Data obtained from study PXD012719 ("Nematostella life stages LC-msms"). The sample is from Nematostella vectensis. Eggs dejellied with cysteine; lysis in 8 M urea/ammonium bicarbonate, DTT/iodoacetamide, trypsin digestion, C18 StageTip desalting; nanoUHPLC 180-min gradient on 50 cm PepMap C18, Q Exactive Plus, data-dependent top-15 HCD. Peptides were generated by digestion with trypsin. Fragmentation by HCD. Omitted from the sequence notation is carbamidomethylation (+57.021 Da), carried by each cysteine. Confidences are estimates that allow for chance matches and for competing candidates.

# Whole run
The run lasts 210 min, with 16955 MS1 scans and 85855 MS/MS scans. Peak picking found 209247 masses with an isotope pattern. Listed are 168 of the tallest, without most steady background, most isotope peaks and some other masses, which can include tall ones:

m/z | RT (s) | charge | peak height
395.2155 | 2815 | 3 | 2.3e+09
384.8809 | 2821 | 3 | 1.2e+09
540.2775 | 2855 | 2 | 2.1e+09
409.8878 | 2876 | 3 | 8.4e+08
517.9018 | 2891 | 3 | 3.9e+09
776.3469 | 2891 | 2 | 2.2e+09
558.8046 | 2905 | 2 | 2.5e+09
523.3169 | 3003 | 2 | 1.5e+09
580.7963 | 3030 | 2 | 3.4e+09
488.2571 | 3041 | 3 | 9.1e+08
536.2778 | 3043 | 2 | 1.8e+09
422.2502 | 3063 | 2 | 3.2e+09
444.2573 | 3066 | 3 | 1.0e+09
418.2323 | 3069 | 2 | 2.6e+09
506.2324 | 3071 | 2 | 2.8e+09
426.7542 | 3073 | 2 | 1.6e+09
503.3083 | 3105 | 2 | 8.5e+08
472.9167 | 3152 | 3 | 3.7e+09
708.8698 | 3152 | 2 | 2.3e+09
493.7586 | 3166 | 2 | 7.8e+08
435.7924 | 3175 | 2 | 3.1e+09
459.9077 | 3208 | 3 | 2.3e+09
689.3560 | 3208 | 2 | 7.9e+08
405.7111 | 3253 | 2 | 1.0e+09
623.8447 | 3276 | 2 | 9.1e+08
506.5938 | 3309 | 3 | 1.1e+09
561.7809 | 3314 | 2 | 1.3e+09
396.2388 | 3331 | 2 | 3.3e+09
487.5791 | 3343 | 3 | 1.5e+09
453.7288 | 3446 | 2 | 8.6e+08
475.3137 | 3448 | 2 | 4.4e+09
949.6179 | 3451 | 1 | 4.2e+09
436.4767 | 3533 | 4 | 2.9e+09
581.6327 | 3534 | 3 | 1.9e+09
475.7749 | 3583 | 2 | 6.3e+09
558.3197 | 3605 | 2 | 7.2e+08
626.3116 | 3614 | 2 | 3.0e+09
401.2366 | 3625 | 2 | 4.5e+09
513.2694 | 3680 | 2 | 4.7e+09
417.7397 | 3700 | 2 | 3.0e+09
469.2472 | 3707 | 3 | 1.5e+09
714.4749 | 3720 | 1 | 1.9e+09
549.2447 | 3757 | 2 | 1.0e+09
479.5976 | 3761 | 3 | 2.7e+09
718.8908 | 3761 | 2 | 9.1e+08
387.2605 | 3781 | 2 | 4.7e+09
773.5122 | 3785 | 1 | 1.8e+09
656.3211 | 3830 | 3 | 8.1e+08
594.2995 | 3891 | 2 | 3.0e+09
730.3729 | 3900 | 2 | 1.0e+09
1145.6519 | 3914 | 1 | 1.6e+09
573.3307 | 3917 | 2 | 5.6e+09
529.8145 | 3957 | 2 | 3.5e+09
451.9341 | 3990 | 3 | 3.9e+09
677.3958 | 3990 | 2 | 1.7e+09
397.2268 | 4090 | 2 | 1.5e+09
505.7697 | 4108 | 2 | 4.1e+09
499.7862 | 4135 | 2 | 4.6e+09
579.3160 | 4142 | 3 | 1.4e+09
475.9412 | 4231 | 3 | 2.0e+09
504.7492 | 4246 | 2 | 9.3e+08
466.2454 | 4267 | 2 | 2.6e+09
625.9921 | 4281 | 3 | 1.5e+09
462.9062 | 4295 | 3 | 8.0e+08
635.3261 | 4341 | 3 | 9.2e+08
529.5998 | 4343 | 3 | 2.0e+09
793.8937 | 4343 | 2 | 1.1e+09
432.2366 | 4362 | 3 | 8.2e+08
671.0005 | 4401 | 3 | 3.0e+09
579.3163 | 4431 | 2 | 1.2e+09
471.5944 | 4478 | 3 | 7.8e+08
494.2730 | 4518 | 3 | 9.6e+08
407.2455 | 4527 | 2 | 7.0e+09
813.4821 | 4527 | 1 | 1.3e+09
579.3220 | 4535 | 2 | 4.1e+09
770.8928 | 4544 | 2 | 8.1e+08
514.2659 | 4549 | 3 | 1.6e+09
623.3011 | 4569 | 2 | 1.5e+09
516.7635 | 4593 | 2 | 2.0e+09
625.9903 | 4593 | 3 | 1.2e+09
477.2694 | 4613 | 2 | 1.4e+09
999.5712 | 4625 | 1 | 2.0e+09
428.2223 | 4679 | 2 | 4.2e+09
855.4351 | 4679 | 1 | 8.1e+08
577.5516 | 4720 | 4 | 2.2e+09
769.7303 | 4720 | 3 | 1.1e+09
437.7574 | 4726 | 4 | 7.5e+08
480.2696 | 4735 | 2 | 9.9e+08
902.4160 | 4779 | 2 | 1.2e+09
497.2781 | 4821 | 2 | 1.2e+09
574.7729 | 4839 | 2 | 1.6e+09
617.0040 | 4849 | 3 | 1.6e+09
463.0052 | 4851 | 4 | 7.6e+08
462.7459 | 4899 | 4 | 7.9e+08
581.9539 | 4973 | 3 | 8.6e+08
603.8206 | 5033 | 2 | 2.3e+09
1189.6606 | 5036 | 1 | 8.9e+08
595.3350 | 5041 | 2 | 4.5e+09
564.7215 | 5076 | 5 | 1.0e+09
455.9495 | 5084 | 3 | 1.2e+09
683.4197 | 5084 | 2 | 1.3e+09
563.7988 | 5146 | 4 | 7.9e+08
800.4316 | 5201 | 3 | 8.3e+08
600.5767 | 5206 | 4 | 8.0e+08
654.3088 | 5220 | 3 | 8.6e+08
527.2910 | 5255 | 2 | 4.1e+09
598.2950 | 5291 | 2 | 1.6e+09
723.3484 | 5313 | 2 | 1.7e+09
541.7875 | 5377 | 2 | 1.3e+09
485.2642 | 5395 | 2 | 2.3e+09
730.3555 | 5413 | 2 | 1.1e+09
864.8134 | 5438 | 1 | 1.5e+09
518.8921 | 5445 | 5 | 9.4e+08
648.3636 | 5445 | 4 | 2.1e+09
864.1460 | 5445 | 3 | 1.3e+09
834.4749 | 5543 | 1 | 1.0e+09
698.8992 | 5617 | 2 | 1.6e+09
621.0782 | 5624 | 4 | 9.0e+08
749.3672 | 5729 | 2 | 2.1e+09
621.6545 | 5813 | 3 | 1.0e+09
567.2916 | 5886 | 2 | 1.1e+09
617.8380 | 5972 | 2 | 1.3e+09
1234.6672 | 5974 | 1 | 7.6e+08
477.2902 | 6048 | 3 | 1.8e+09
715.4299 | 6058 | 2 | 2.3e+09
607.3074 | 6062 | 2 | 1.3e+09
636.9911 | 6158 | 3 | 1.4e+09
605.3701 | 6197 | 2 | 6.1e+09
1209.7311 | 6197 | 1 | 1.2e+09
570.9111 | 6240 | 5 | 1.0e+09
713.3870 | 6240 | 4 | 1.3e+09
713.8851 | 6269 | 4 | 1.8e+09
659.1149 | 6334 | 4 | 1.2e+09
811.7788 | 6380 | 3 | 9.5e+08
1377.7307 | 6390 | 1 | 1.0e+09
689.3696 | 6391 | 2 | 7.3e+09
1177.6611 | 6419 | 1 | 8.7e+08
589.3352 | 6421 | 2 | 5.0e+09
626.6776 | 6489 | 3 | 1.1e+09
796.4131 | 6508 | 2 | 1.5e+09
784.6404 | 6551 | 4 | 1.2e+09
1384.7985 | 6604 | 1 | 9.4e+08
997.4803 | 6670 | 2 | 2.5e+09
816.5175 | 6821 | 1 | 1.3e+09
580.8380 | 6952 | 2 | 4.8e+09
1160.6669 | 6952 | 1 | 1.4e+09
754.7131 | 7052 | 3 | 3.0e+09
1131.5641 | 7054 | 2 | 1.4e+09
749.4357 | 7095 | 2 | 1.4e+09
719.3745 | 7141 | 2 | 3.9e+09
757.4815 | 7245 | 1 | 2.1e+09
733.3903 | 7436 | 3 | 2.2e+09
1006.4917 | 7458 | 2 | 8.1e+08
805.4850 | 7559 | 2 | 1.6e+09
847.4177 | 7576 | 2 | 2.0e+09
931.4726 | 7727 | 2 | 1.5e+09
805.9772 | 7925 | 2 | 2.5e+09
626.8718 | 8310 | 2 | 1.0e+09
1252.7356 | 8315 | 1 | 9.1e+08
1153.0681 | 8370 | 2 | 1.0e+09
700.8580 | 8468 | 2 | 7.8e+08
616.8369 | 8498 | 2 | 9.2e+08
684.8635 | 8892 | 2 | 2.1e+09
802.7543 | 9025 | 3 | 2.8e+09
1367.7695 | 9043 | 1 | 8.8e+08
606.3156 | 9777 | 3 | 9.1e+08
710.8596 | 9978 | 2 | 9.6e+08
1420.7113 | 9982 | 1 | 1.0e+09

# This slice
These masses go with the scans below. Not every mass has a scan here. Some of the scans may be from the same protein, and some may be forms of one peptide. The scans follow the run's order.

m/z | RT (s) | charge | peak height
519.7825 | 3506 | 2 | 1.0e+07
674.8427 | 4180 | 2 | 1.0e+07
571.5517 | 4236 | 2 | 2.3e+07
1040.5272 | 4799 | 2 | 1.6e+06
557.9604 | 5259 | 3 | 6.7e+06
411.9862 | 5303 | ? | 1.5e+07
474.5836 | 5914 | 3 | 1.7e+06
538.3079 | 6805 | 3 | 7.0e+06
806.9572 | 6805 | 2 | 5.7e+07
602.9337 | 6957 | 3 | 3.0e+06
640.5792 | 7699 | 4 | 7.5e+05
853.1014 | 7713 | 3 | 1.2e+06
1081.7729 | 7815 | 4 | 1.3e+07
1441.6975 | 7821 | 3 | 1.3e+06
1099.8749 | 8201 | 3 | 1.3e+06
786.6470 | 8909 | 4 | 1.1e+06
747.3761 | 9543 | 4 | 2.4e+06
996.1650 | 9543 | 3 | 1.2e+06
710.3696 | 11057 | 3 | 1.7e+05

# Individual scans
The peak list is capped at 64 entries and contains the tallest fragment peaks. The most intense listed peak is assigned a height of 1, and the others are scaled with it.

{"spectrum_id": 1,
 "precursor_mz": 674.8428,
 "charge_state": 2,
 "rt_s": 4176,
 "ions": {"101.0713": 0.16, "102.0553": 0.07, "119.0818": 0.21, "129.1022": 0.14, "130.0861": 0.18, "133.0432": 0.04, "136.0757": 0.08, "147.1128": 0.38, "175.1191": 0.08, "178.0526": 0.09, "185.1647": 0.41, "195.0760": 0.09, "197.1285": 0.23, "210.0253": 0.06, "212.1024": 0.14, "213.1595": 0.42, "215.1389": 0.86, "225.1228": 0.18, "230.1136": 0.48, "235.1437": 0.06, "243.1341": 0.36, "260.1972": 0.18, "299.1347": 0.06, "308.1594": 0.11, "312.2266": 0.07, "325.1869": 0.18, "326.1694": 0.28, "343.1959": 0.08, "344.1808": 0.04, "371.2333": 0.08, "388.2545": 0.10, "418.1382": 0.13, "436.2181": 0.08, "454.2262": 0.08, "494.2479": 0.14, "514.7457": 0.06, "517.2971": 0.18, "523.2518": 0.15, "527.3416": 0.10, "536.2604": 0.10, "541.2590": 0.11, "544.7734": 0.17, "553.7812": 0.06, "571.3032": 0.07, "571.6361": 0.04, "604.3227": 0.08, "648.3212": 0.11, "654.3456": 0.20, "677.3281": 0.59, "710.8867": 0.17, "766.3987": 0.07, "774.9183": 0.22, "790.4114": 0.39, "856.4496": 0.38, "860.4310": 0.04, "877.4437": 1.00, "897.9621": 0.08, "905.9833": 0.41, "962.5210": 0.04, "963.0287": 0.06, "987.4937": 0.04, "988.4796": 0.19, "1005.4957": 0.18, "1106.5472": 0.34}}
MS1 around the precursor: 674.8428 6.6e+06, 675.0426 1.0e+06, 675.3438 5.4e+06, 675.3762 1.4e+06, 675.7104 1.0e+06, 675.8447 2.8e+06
Assigned peaks:
| m/z | ion |
|---|---|
| 101.0713 | immonium Q |
| 102.0553 | a1+ |
| 129.1022 | y1-H2O+ |
| 130.0861 | y1-NH3+ |
| 133.0432 | immonium C(cam) |
| 147.1128 | y1+ |
| 212.1024 | TQ-H2O internal |
| 215.1389 | a2+ |
| 225.1228 | b2-H2O+ |
| 230.1136 | TQ internal |
| 243.1341 | b2+ |
| 260.1972 | y2+ |
| 325.1869 | LTQ-H2O internal |
| 326.1694 | b3-H2O+ |
| 343.1959 | LTQ internal |
| 344.1808 | b3+ |
| 388.2545 | y3+ |
| 418.1382 | CEQ internal |
| 454.2262 | b4-H2O+ |
| 494.2479 | y8-H2O++ |
| 517.2971 | y4+ |
| 541.2590 | b5-H2O+ |
| 544.7734 | y9-H2O++ |
| 553.7812 | y9++ |
| 654.3456 | b6-H2O+ |
| 677.3281 | y5+ |
| 790.4114 | y6+ |
| 877.4437 | y7+ |
| 987.4937 | y8-H2O+ |
| 988.4796 | y8-NH3+ |
| 1005.4957 | y8+ |
| 1106.5472 | y9+ |
Matches: {"ELTQSLCEQIK": 0.99}
Protein: NACHT domain-containing protein (NEMVEDRAFT_v1g94204, A7RUS0)

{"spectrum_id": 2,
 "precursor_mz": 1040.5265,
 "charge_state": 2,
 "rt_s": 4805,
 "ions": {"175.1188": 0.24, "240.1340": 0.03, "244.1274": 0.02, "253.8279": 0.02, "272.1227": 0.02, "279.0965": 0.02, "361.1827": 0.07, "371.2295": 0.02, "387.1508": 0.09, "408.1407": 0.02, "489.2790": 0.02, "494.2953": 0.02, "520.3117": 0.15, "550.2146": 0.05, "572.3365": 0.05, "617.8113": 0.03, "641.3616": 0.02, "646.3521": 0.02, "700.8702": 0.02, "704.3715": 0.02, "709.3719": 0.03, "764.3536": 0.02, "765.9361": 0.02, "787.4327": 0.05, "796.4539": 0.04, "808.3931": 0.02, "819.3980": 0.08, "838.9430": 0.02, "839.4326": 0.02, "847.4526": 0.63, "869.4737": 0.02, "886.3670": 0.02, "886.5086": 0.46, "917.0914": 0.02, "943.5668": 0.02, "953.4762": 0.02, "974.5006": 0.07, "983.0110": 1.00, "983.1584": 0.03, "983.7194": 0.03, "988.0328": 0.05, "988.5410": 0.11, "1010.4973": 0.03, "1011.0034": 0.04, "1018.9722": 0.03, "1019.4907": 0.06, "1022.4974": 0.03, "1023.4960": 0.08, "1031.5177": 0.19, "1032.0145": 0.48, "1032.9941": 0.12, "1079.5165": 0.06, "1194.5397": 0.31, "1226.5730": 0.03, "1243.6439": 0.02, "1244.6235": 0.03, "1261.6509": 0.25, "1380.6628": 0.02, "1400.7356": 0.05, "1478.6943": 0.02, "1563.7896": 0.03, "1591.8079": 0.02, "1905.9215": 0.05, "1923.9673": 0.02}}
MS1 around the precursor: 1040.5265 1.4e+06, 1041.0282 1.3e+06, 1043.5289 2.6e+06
Assigned peaks:
| m/z | ion |
|---|---|
| 175.1188 | y1+ |
| 244.1274 | a3+ |
| 272.1227 | b3+ |
| 279.0965 | DY internal |
| 361.1827 | y3+ |
| 387.1508 | b4+ |
| 489.2790 | y4+ |
| 550.2146 | b5+ |
| 700.8702 | y12-NH3++ |
| 709.3719 | y12++ |
| 787.4327 | y7+ |
| 819.3980 | b7+ |
| 838.9430 | y14-NH3++ |
| 847.4526 | y14++ |
| 869.4737 | y8-NH3+ |
| 886.5086 | y8+ |
| 953.4762 | b17++ |
| 974.5006 | y17-NH3++ |
| 983.0110 | y17++ |
| 1031.5177 | precursor-H2O++ |
| 1032.0145 | precursor-NH3++ |
| 1079.5165 | b9+ |
| 1194.5397 | b10+ |
| 1243.6439 | y11-H2O+ |
| 1244.6235 | y11-NH3+ |
| 1261.6509 | y11+ |
| 1400.7356 | y12-NH3+ |
| 1478.6943 | b13+ |
| 1905.9215 | b17+ |
Matches: {"DGVDYIRPYDVANLKGER": 0.99}
Protein: Proteasome subunit beta (NEMVEDRAFT_v1g127396, A7SQB6)

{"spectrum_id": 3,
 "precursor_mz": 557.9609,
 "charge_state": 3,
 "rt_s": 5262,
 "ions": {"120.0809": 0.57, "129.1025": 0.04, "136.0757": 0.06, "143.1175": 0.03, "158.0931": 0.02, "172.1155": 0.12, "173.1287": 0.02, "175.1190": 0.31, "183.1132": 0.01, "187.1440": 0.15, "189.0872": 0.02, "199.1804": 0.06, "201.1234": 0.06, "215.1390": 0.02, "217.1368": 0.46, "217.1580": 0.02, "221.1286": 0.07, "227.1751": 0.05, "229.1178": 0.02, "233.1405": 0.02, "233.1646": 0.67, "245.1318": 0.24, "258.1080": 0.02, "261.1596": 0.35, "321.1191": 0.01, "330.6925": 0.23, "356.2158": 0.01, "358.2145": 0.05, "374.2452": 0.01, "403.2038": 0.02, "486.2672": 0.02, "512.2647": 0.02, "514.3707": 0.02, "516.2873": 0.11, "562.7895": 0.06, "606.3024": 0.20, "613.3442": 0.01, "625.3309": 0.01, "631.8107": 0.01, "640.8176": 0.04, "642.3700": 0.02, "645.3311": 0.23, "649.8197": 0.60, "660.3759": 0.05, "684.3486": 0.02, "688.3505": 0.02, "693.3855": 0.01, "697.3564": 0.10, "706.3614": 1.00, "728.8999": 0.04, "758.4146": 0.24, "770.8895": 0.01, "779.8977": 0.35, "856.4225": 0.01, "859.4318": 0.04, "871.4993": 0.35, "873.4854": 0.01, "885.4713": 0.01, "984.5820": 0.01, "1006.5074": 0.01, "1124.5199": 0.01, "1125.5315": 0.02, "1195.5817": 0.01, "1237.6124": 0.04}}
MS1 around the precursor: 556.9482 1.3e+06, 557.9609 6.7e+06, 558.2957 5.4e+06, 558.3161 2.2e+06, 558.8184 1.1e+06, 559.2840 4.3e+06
Assigned peaks:
| m/z | ion |
|---|---|
| 120.0809 | immonium F |
| 158.0931 | y1-NH3+ |
| 173.1287 | LS-CO internal |
| 175.1190 | y1+ |
| 183.1132 | LS-H2O internal |
| 189.0872 | ST internal |
| 201.1234 | LS internal |
| 229.1178 | LD internal |
| 233.1646 | a2+ |
| 261.1596 | b2+ |
| 330.6925 | y5++ |
| 374.2452 | b3+ |
| 486.2672 | DTRL internal |
| 512.2647 | y8++ |
| 562.7895 | y9++ |
| 606.3024 | y10++ |
| 640.8176 | y11-H2O++ |
| 642.3700 | y5-H2O+ |
| 649.8197 | y11++ |
| 660.3759 | y5+ |
| 697.3564 | y12-H2O++ |
| 706.3614 | y12++ |
| 770.8895 | y13-H2O++ |
| 779.8977 | y13++ |
| 859.4318 | y7-NH3+ |
Matches: {"IFLSSTFTDTRLDR": 0.99}
Protein: NACHT domain-containing protein (NEMVEDRAFT_v1g94204, A7RUS0)

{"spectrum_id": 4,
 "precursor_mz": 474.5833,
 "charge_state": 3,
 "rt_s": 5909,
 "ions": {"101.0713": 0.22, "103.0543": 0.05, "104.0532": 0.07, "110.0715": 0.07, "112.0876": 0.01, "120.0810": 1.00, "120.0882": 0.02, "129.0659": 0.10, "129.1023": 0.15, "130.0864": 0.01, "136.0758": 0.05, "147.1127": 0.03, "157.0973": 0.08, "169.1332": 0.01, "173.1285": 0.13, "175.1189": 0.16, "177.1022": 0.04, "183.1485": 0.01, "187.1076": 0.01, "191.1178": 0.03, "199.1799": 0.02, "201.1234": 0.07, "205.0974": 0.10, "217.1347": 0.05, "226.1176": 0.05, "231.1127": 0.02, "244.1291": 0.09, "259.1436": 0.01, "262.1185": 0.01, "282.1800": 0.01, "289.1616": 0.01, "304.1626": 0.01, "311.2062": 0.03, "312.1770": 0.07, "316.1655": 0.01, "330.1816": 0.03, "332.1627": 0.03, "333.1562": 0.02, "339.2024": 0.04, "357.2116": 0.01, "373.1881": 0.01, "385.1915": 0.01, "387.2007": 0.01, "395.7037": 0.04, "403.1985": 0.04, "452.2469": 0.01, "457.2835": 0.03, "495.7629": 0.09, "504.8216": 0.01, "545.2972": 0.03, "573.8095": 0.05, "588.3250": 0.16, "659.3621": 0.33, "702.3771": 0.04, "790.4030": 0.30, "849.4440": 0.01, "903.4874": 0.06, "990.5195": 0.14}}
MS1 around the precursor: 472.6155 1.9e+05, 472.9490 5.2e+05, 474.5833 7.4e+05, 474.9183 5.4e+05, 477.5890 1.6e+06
Assigned peaks:
| m/z | ion |
|---|---|
| 101.0713 | a2+ |
| 104.0532 | immonium M |
| 110.0715 | immonium H |
| 112.0876 | immonium R-NH3 |
| 120.0810 | immonium F |
| 129.0659 | b2+ |
| 129.1023 | GV-CO internal |
| 136.0758 | immonium Y |
| 157.0973 | GV internal |
| 173.1285 | SL-CO internal |
| 175.1189 | y1+ |
| 177.1022 | FG-CO internal |
| 187.1076 | VS internal |
| 201.1234 | SL internal |
| 205.0974 | FG internal |
| 226.1176 | GVS-H2O internal |
| 244.1291 | GVS internal |
| 312.1770 | y2+ |
| 330.1816 | y5++ |
| 332.1627 | SLM internal |
| 333.1562 | b4+ |
| 357.2116 | GVSL internal |
| 395.7037 | y6++ |
| 403.1985 | SLMA internal |
| 452.2469 | y7++ |
| 495.7629 | y8++ |
| 545.2972 | y9++ |
| 573.8095 | y10++ |
| 588.3250 | y4+ |
| 659.3621 | y5+ |
| 790.4030 | y6+ |
| 903.4874 | y7+ |
| 990.5195 | y8+ |
Matches: {"GAFGVSLMALYHR": 0.99}
Protein: NACHT domain-containing protein (NEMVEDRAFT_v1g94204, A7RUS0)

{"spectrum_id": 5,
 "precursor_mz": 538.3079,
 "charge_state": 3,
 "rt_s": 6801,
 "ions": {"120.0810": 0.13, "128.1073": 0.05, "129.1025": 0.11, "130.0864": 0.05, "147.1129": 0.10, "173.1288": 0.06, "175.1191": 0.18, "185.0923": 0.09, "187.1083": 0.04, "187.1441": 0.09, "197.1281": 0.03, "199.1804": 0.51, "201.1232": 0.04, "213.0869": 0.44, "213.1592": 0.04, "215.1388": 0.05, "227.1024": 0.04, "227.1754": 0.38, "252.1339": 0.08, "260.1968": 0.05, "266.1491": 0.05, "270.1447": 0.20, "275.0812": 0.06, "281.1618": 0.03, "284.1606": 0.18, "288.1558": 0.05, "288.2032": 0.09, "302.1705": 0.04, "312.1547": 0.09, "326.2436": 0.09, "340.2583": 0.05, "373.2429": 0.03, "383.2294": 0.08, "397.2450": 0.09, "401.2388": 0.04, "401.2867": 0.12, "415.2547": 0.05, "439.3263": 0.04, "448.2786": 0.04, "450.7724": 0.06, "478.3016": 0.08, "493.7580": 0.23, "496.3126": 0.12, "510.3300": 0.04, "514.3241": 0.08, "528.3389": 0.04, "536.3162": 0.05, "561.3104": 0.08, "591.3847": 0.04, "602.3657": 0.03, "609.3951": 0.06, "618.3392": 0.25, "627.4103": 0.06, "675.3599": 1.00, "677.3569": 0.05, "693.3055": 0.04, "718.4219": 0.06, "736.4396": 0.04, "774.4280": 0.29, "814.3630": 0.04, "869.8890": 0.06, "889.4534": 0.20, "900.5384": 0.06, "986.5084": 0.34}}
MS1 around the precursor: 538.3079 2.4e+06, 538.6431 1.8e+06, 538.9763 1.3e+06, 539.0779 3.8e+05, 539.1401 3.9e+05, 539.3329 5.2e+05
Assigned peaks:
| m/z | ion |
|---|---|
| 175.1191 | y1+ |
| 185.0923 | PD-CO internal |
| 187.1083 | VS internal |
| 187.1441 | TL-CO internal |
| 197.1281 | TL-H2O internal |
| 199.1804 | a2+ |
| 213.0869 | PD internal |
| 213.1592 | IV internal |
| 215.1388 | TL internal |
| 227.1754 | b2+ |
| 270.1447 | VST-H2O internal |
| 275.0812 | GGC internal |
| 281.1618 | y4++ |
| 284.1606 | STL-H2O internal |
| 288.1558 | VST internal |
| 288.2032 | y2+ |
| 302.1705 | STL internal |
| 312.1547 | PDV internal |
| 326.2436 | b3+ |
| 401.2388 | IVST internal |
| 401.2867 | y3+ |
| 493.7580 | y9++ |
| 496.3126 | b5-H2O+ |
| 514.3241 | b5+ |
| 609.3951 | b6-H2O+ |
| 618.3392 | y5+ |
| 627.4103 | b6+ |
| 675.3599 | y6+ |
| 774.4280 | y7+ |
| 889.4534 | y8+ |
| 986.5084 | y9+ |
Matches: {"LIVSTLPDVGGCLLR": 0.99}
Protein: NACHT domain-containing protein (NEMVEDRAFT_v1g94204, A7RUS0)

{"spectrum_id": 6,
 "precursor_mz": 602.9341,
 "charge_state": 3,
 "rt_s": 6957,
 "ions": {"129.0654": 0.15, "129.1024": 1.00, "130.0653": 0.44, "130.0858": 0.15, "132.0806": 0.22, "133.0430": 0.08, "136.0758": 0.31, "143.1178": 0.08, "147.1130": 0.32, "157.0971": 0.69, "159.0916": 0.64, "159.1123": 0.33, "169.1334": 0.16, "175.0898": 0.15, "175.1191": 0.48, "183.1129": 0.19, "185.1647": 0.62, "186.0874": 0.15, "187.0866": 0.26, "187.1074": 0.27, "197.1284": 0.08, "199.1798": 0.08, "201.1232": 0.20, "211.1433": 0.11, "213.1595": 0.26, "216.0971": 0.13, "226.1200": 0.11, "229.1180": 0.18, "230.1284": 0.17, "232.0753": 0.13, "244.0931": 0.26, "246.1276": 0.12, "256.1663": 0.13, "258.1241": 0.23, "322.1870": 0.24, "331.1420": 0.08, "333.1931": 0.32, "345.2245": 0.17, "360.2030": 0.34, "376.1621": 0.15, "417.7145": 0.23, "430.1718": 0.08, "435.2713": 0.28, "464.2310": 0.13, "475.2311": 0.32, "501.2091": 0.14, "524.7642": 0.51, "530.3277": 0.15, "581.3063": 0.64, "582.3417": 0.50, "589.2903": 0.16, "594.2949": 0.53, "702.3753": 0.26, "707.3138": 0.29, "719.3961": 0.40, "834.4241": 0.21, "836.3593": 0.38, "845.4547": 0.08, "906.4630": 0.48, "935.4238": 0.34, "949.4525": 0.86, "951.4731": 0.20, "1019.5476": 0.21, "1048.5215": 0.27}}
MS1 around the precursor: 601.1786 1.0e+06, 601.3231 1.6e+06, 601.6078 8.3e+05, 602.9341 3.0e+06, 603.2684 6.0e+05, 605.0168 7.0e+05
Assigned peaks:
| m/z | ion |
|---|---|
| 129.1024 | y1-H2O+ |
| 130.0858 | y1-NH3+ |
| 147.1130 | y1+ |
| 159.0916 | immonium W |
| 230.1284 | a2+ |
| 258.1241 | b2+ |
| 333.1931 | y2+ |
| 464.2310 | y3+ |
| 501.2091 | b4+ |
| 707.3138 | y5+ |
| 836.3593 | y6+ |
| 935.4238 | y7+ |
Matches: {"AWQDWGQVENEMWK": 0.99}
Protein: NACHT domain-containing protein (NEMVEDRAFT_v1g94204, A7RUS0)

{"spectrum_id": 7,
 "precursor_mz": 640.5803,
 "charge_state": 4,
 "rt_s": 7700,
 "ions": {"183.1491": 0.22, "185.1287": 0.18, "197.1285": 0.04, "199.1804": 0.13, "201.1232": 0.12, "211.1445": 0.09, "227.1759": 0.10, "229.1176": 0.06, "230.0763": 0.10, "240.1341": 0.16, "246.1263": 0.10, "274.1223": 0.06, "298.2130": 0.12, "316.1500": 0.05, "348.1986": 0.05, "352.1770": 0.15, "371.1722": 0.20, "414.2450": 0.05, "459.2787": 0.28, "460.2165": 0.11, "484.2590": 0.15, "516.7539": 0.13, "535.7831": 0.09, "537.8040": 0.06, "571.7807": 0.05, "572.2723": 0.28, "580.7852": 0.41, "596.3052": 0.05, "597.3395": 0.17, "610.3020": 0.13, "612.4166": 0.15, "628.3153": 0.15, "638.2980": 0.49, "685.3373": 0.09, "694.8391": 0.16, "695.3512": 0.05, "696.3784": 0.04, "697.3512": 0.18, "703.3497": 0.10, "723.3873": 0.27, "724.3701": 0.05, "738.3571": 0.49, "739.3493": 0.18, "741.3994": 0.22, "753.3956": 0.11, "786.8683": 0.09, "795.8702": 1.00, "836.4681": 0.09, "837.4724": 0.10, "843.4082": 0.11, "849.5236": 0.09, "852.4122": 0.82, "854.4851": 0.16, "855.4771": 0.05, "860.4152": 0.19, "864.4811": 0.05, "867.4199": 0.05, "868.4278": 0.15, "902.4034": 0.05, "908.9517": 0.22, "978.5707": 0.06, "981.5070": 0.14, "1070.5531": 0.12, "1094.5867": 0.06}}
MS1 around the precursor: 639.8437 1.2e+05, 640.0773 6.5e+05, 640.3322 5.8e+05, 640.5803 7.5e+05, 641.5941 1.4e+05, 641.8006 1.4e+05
Assigned peaks:
| m/z | ion |
|---|---|
| 183.1491 | PL-CO internal |
| 199.1804 | IL-CO internal |
| 201.1232 | SL internal |
| 211.1445 | PL internal |
| 227.1759 | IL internal |
| 229.1176 | ID internal |
| 240.1341 | b2-H2O+ |
| 246.1263 | LC-CO internal |
| 274.1223 | LC internal |
| 316.1500 | IDS internal |
| 352.1770 | y6++ |
| 371.1722 | PLC internal |
| 459.2787 | y4+ |
| 460.2165 | y8++ |
| 484.2590 | PLCI internal |
| 516.7539 | y9++ |
| 571.7807 | y10-H2O++ |
| 572.2723 | y10-NH3++ |
| 580.7852 | y10++ |
| 597.3395 | PLCIL internal |
| 610.3020 | b5-H2O+ |
| 628.3153 | b5+ |
| 638.2980 | y11++ |
| 685.3373 | y6-H2O+ |
| 694.8391 | y12++ |
| 697.3512 | y18+++ |
| 703.3497 | y6+ |
| 723.3873 | b6-H2O+ |
| 724.3701 | b6-NH3+ |
| 738.3571 | y13++ |
| 741.3994 | b6+ |
| 786.8683 | y14-H2O++ |
| 795.8702 | y14++ |
| 836.4681 | b7-H2O+ |
| 837.4724 | b7-H2O+ isotope |
| 843.4082 | y15-H2O++ |
| 852.4122 | y15++ |
| 854.4851 | b7+ |
| 902.4034 | y8-NH3+ |
| 908.9517 | y16++ |
Matches: {"EKPLCILIDSLDQLTDEDGARR with an M+2 precursor": 0.99}
Protein: NACHT domain-containing protein (NEMVEDRAFT_v1g94204, A7RUS0)

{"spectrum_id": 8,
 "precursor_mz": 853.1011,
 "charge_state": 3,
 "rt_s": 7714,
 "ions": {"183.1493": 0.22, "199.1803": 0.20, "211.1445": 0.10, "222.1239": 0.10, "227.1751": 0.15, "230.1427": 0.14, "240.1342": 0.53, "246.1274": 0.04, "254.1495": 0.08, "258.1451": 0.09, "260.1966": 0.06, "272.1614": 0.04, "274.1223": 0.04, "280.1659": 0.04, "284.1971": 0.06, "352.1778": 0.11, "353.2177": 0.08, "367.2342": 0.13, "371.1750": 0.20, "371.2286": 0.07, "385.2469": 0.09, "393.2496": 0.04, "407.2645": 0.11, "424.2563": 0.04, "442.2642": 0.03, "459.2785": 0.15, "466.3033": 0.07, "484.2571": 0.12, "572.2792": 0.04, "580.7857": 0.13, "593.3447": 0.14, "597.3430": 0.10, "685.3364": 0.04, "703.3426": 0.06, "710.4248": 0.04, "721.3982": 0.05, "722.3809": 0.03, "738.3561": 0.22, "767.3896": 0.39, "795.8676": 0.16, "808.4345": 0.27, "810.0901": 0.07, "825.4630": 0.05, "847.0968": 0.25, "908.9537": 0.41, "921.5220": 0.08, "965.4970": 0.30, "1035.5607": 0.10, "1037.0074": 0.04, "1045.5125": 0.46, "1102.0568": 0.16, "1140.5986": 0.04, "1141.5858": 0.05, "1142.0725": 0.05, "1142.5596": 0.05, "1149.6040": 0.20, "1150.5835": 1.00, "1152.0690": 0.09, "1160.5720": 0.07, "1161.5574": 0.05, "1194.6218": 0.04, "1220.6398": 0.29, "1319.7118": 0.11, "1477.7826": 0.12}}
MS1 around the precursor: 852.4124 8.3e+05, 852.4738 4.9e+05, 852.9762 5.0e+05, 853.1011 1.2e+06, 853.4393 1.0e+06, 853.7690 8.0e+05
Assigned peaks:
| m/z | ion |
|---|---|
| 183.1493 | PL-CO internal |
| 199.1803 | IL-CO internal |
| 211.1445 | PL internal |
| 227.1751 | IL internal |
| 230.1427 | y4++ |
| 240.1342 | b2-H2O+ |
| 246.1274 | LC-CO internal |
| 258.1451 | b2+ |
| 274.1223 | LC internal |
| 352.1778 | y6++ |
| 371.1750 | PLC internal |
| 459.2785 | y4+ |
| 484.2571 | PLCI internal |
| 572.2792 | y10-NH3++ |
| 580.7857 | y10++ |
| 597.3430 | PLCIL internal |
| 685.3364 | y6-H2O+ |
| 703.3426 | y6+ |
| 710.4248 | PLCILI internal |
| 738.3561 | y13++ |
| 767.3896 | y20+++ |
| 795.8676 | y14++ |
| 810.0901 | y21+++ |
| 847.0968 | precursor-H2O+++ |
| 908.9537 | y16++ |
| 965.4970 | y17++ |
| 1037.0074 | y18-NH3++ |
| 1045.5125 | y18++ |
| 1102.0568 | y19++ |
| 1141.5858 | y20-H2O++ |
| 1142.0725 | y20-NH3++ |
| 1142.5596 | y10-H2O+ |
| 1150.5835 | y20++ |
| 1160.5720 | y10+ |
Matches: {"EKPLCILIDSLDQLTDEDGARR": 0.90}
Protein: NACHT domain-containing protein (NEMVEDRAFT_v1g94204, A7RUS0)

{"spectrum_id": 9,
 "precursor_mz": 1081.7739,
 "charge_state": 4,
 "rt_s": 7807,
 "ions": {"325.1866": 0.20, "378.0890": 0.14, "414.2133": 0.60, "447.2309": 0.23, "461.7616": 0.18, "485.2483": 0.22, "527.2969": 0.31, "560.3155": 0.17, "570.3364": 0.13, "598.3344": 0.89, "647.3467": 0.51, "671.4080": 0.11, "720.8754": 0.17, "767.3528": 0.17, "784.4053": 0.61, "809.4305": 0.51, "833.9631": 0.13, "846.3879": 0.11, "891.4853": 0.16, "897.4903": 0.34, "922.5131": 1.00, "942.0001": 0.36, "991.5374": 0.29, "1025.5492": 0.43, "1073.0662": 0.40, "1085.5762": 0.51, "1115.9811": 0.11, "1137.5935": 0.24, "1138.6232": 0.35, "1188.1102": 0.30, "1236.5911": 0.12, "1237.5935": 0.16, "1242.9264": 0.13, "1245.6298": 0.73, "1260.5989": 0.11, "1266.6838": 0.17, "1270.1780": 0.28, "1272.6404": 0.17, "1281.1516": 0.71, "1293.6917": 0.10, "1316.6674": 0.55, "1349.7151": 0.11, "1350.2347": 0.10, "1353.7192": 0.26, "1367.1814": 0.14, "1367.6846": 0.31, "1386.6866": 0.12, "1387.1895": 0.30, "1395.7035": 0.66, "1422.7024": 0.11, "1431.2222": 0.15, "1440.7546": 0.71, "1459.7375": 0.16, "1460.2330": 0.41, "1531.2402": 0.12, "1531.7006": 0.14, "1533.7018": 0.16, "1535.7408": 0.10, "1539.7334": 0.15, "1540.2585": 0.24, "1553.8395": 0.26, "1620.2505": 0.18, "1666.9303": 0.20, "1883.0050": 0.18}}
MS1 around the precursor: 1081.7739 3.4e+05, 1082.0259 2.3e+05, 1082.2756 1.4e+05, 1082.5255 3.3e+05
Assigned peaks:
| m/z | ion |
|---|---|
| 325.1866 | PNI internal |
| 378.0890 | CCG internal |
| 414.2133 | b3+ |
| 447.2309 | y4+ |
| 461.7616 | b8++ |
| 485.2483 | HYIA internal |
| 527.2969 | b4+ |
| 560.3155 | y5+ |
| 570.3364 | a5+ |
| 598.3344 | b5+ |
| 647.3467 | y6+ |
| 720.8754 | y13++ |
| 767.3528 | b13++ |
| 784.4053 | y7+ |
| 809.4305 | b7+ |
| 833.9631 | y15++ |
| 846.3879 | b15++ |
| 891.4853 | y16++ |
| 897.4903 | y8+ |
| 922.5131 | b8+ |
| 942.0001 | y17++ |
| 991.5374 | y18++ |
| 1025.5492 | y9+ |
| 1073.0662 | y19++ |
| 1085.5762 | b9+ |
| 1137.5935 | y20++ |
| 1138.6232 | y10+ |
| 1188.1102 | y21++ |
| 1266.6838 | y11+ |
| 1272.6404 | y23-NH3++ |
| 1281.1516 | y23++ |
| 1316.6674 | y24++ |
| 1353.7192 | y12+ |
| 1367.1814 | y25++ |
| 1367.6846 | y25++ isotope |
| 1386.6866 | y26-H2O++ |
| 1387.1895 | y26-NH3++ |
| 1395.7035 | y26++ |
| 1422.7024 | y27-NH3++ |
| 1431.2222 | y27++ |
| 1440.7546 | y13+ |
| 1459.7375 | y28++ |
| 1460.2330 | y28++ isotope |
| 1531.2402 | y29-NH3++ |
| 1533.7018 | b13+ |
| 1539.7334 | y29++ |
| 1553.8395 | y14+ |
| 1666.9303 | y15+ |
| 1883.0050 | y17+ |
Matches: {"IHYIAPNIYCCGAGTAADTEYVTDLISSQIQLHSLNTGR with an M+1 precursor": 0.99}
Protein: Proteasome subunit beta (NEMVEDRAFT_v1g127396, A7SQB6)

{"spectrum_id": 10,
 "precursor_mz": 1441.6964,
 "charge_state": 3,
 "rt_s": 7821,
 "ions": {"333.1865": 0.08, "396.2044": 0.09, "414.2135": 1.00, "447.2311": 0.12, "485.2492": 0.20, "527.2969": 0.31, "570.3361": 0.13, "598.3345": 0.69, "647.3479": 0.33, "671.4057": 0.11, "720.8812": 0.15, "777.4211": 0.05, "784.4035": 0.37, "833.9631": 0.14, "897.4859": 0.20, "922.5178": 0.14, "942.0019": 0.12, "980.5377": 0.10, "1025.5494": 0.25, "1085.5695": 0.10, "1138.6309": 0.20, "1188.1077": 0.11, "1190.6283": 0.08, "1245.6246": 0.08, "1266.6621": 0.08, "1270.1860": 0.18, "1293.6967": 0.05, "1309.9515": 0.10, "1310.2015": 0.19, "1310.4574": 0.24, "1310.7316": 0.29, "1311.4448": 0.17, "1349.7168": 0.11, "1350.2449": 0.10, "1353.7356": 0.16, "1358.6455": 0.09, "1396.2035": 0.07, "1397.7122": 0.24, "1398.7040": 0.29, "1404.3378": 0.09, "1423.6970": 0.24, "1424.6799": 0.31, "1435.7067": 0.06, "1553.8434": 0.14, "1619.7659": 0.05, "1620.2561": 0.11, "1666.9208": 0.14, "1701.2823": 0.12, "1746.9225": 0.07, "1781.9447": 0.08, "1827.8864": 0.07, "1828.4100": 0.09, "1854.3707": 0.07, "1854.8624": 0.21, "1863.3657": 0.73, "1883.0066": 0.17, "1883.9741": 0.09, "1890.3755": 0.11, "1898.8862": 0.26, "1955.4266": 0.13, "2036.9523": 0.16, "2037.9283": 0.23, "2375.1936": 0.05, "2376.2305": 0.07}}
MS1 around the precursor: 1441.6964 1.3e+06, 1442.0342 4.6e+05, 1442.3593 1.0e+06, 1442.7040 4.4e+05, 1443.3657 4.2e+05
Assigned peaks:
| m/z | ion |
|---|---|
| 333.1865 | y3+ |
| 396.2044 | b3-H2O+ |
| 414.2135 | b3+ |
| 447.2311 | y4+ |
| 485.2492 | HYIA internal |
| 527.2969 | b4+ |
| 570.3361 | a5+ |
| 598.3345 | b5+ |
| 647.3479 | y6+ |
| 720.8812 | y13++ |
| 777.4211 | y14++ |
| 784.4035 | y7+ |
| 833.9631 | y15++ |
| 897.4859 | y8+ |
| 922.5178 | b8+ |
| 942.0019 | y17++ |
| 1025.5494 | y9+ |
| 1085.5695 | b9+ |
| 1138.6309 | y10+ |
| 1188.1077 | y21++ |
| 1245.6246 | b10+ |
| 1353.7356 | y12+ |
| 1435.7067 | precursor-H2O+++ |
| 1553.8434 | y14+ |
| 1619.7659 | y30++ |
| 1620.2561 | y30++ isotope |
| 1666.9208 | y15+ |
| 1701.2823 | y31++ |
| 1781.9447 | y16+ |
| 1854.3707 | y34-H2O++ |
| 1854.8624 | y34-NH3++ |
| 1863.3657 | y34++ |
| 1883.0066 | y17+ |
| 1890.3755 | y35-NH3++ |
| 1898.8862 | y35++ |
| 1955.4266 | y36++ |
| 2036.9523 | y37++ |
| 2037.9283 | b37-NH3++ |
| 2375.1936 | y21+ |
Matches: {"IHYIAPNIYCCGAGTAADTEYVTDLISSQIQLHSLNTGR": 0.99}
Protein: Proteasome subunit beta (NEMVEDRAFT_v1g127396, A7SQB6)

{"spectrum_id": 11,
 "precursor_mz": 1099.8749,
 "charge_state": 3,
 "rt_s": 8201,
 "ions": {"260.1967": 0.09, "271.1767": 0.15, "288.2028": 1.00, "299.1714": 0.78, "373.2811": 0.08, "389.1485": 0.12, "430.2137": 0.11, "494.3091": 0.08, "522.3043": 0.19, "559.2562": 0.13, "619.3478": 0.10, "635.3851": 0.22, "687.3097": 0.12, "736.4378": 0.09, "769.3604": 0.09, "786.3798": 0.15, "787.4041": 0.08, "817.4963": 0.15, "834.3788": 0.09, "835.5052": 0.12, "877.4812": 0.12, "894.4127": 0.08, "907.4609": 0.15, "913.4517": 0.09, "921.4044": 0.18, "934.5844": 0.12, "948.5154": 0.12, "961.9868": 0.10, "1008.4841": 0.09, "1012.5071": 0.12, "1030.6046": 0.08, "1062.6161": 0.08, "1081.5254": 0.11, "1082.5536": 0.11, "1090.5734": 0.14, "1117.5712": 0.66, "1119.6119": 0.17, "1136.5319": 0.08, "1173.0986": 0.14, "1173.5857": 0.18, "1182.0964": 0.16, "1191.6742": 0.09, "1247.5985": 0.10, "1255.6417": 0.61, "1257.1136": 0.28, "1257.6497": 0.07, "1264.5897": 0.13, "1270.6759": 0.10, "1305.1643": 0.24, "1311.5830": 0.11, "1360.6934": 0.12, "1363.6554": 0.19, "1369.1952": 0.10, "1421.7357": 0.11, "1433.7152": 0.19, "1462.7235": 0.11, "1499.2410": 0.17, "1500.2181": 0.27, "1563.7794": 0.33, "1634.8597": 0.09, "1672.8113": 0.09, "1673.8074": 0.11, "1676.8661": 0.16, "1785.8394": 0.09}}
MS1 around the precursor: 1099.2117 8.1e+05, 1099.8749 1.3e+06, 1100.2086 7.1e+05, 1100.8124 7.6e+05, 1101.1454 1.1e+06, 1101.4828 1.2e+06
Assigned peaks:
| m/z | ion |
|---|---|
| 271.1767 | a3+ |
| 288.2028 | y2+ |
| 299.1714 | b3+ |
| 389.1485 | MEQ internal |
| 430.2137 | b4+ |
| 522.3043 | y9-H2O++ |
| 559.2562 | b5+ |
| 687.3097 | b6+ |
| 769.3604 | b7-NH3+ |
| 786.3798 | b7+ |
| 877.4812 | y7+ |
| 948.5154 | y8+ |
| 961.9868 | y16++ |
| 1012.5071 | y17++ |
| 1117.5712 | y19++ |
| 1173.0986 | y20-H2O++ |
| 1173.5857 | y20-NH3++ |
| 1182.0964 | y20++ |
| 1255.6417 | y21++ |
| 1305.1643 | y22++ |
| 1360.6934 | y23-NH3++ |
| 1369.1952 | y23++ |
| 1433.7152 | y24++ |
| 1499.2410 | y25++ |
| 1672.8113 | y14+ |
| 1673.8074 | y14+ isotope |
Matches: {"NALMEQVFEPLTHLCQEHGLAFEVVDLR with an M+2 precursor": 0.90}
Protein: NACHT domain-containing protein (NEMVEDRAFT_v1g94204, A7RUS0)

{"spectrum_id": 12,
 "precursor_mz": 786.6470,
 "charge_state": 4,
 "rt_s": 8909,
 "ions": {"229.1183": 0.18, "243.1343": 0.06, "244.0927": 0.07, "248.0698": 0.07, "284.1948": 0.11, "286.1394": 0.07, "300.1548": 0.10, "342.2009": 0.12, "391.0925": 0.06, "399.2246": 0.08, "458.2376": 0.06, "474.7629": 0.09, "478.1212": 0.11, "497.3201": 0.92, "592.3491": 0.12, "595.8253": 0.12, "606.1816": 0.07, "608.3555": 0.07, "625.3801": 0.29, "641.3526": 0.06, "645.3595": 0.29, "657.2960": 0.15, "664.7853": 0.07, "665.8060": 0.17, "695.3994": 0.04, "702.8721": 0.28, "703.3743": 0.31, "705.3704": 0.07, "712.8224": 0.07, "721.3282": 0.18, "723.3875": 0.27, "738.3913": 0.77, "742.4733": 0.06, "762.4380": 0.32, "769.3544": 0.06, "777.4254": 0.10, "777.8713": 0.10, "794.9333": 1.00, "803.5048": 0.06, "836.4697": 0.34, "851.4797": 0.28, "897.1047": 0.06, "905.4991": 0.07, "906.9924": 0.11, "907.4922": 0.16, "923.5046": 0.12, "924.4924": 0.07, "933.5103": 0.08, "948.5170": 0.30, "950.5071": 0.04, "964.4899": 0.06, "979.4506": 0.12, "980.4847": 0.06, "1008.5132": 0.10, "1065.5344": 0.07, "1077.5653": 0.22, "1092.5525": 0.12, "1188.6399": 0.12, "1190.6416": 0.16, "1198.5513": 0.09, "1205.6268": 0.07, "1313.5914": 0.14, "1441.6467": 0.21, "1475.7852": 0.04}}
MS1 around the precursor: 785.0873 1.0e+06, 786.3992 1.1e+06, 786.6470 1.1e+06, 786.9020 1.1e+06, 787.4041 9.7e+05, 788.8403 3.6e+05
Assigned peaks:
| m/z | ion |
|---|---|
| 229.1183 | b2+ |
| 243.1343 | LE internal |
| 244.0927 | DQ internal |
| 248.0698 | SC internal |
| 286.1394 | ADV internal |
| 300.1548 | LAD internal |
| 342.2009 | b3+ |
| 391.0925 | CDD internal |
| 399.2246 | LADV internal |
| 474.7629 | y7++ |
| 478.1212 | SCDD internal |
| 497.3201 | y4+ |
| 592.3491 | b5+ |
| 595.8253 | y9++ |
| 608.3555 | y5-NH3+ |
| 625.3801 | y5+ |
| 645.3595 | y10++ |
| 657.2960 | b11++ |
| 702.8721 | y11++ |
| 703.3743 | y11++ isotope |
| 705.3704 | b6-H2O+ |
| 712.8224 | b12-NH3++ |
| 721.3282 | b12++ |
| 723.3875 | b6+ |
| 738.3913 | y12++ |
| 762.4380 | y6+ |
| 769.3544 | b13-NH3++ |
| 777.8713 | b13++ |
| 794.9333 | y13++ |
| 836.4697 | b7+ |
| 851.4797 | y14++ |
| 905.4991 | b8-H2O+ |
| 906.9924 | y15-NH3++ |
| 907.4922 | y15-NH3++ isotope |
| 923.5046 | b8+ |
| 948.5170 | y7+ |
| 1065.5344 | b9-H2O+ |
| 1077.5653 | y8+ |
| 1190.6416 | y9+ |
| 1198.5513 | b10+ |
| 1313.5914 | b11+ |
| 1441.6467 | b12+ |
| 1475.7852 | y12+ |
Matches: {"IDILHMLSCDDQLLADVLEWHQPPKR with an M+1 precursor": 0.98}
Protein: NACHT domain-containing protein (NEMVEDRAFT_v1g94204, A7RUS0)

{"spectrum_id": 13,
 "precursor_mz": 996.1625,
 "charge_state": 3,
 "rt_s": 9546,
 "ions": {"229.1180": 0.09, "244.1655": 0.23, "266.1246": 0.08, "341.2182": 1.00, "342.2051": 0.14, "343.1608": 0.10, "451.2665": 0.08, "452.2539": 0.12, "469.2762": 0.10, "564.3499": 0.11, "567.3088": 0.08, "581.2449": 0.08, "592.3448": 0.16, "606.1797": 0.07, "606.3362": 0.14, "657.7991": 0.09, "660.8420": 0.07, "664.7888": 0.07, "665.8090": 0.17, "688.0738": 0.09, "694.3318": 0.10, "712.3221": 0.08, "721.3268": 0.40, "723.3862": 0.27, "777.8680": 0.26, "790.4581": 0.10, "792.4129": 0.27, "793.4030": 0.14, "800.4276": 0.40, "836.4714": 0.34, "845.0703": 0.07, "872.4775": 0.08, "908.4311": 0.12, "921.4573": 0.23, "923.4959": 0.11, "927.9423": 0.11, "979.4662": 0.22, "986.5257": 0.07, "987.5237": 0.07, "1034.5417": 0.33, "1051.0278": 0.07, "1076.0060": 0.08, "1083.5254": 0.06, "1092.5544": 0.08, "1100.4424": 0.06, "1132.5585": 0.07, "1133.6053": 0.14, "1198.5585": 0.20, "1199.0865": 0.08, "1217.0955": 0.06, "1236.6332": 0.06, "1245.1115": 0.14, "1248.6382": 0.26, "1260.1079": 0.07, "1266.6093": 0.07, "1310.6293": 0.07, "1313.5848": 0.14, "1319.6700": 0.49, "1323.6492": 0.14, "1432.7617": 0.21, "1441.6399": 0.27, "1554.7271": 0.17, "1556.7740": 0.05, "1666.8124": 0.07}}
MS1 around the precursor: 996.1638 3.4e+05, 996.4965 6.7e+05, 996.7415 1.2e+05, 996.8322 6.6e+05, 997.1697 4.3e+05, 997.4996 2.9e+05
Assigned peaks:
| m/z | ion |
|---|---|
| 229.1180 | b2+ |
| 244.1655 | y2+ |
| 266.1246 | HQ internal |
| 341.2182 | y3+ |
| 342.2051 | b3+ |
| 451.2665 | y4-H2O+ |
| 452.2539 | y4-NH3+ |
| 469.2762 | y4+ |
| 564.3499 | a5+ |
| 567.3088 | y9++ |
| 581.2449 | EWHQ internal |
| 592.3448 | b5+ |
| 606.3362 | y5+ |
| 712.3221 | b12-H2O++ |
| 721.3268 | b12++ |
| 723.3862 | b6+ |
| 777.8680 | b13++ |
| 792.4129 | y6+ |
| 836.4714 | b7+ |
| 921.4573 | y7+ |
| 923.4959 | b8+ |
| 1034.5417 | y8+ |
| 1076.0060 | y18++ |
| 1083.5254 | b9+ |
| 1132.5585 | y19++ |
| 1133.6053 | y9+ |
| 1198.5585 | b10+ |
| 1248.6382 | y10+ |
| 1266.6093 | y21++ |
| 1313.5848 | b11+ |
| 1319.6700 | y11+ |
| 1323.6492 | b22++ |
| 1432.7617 | y12+ |
| 1441.6399 | b12+ |
| 1554.7271 | b13+ |
Matches: {"IDILHMLSCDDQLLADVLEWHQPPK": 0.99}
Protein: NACHT domain-containing protein (NEMVEDRAFT_v1g94204, A7RUS0)

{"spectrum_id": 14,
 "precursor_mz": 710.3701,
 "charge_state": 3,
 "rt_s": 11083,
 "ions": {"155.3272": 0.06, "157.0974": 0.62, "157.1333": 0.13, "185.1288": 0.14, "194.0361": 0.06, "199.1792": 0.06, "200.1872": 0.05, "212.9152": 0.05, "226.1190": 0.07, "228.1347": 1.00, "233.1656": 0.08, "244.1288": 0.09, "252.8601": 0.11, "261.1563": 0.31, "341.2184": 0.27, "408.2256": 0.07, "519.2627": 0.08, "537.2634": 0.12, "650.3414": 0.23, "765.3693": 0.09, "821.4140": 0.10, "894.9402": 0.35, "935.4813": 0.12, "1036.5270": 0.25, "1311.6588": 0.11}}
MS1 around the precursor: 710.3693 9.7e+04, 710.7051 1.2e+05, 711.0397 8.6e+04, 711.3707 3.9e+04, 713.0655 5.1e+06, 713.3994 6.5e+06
Assigned peaks: none
Matches: no confident match

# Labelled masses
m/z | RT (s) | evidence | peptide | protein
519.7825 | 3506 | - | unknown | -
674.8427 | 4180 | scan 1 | ELTQSLCEQIK | NACHT domain-containing protein (A7RUS0)
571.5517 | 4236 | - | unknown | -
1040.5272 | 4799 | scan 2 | DGVDYIRPYDVANLKGER | Proteasome subunit beta (A7SQB6)
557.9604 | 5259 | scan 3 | IFLSSTFTDTRLDR | NACHT domain-containing protein (A7RUS0)
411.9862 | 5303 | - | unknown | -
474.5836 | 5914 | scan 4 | GAFGVSLMALYHR | NACHT domain-containing protein (A7RUS0)
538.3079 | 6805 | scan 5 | LIVSTLPDVGGCLLR | NACHT domain-containing protein (A7RUS0)
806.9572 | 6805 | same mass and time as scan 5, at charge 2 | LIVSTLPDVGGCLLR | NACHT domain-containing protein (A7RUS0)
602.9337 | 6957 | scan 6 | AWQDWGQVENEMWK | NACHT domain-containing protein (A7RUS0)
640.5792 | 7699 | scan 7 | EKPLCILIDSLDQLTDEDGARR with an M+2 precursor | NACHT domain-containing protein (A7RUS0)
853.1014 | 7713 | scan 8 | EKPLCILIDSLDQLTDEDGARR | NACHT domain-containing protein (A7RUS0)
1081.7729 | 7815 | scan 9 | IHYIAPNIYCCGAGTAADTEYVTDLISSQIQLHSLNTGR with an M+1 precursor | Proteasome subunit beta (A7SQB6)
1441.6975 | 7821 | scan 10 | IHYIAPNIYCCGAGTAADTEYVTDLISSQIQLHSLNTGR | Proteasome subunit beta (A7SQB6)
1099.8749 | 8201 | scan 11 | NALMEQVFEPLTHLCQEHGLAFEVVDLR with an M+2 precursor | NACHT domain-containing protein (A7RUS0)
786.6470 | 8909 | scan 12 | IDILHMLSCDDQLLADVLEWHQPPKR with an M+1 precursor | NACHT domain-containing protein (A7RUS0)
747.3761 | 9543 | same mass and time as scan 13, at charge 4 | IDILHMLSCDDQLLADVLEWHQPPK | NACHT domain-containing protein (A7RUS0)
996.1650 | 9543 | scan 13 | IDILHMLSCDDQLLADVLEWHQPPK | NACHT domain-containing protein (A7RUS0)
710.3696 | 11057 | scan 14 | unknown | -

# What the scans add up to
- Scans 1, 3, 4, 5, 6, 7, 8, 11, 12 and 13: 9 peptides of NACHT domain-containing protein (NEMVEDRAFT_v1g94204, A7RUS0). These scans cover residues 6-47, 154-167, 362-372, 402-423, 438-452, 572-597 and 619-631 of its 631 residues.
- Scans 2, 9 and 10: 2 peptides of Proteasome subunit beta (NEMVEDRAFT_v1g127396, A7SQB6). These scans cover residues 50-88 and 197-214 of its 249 residues.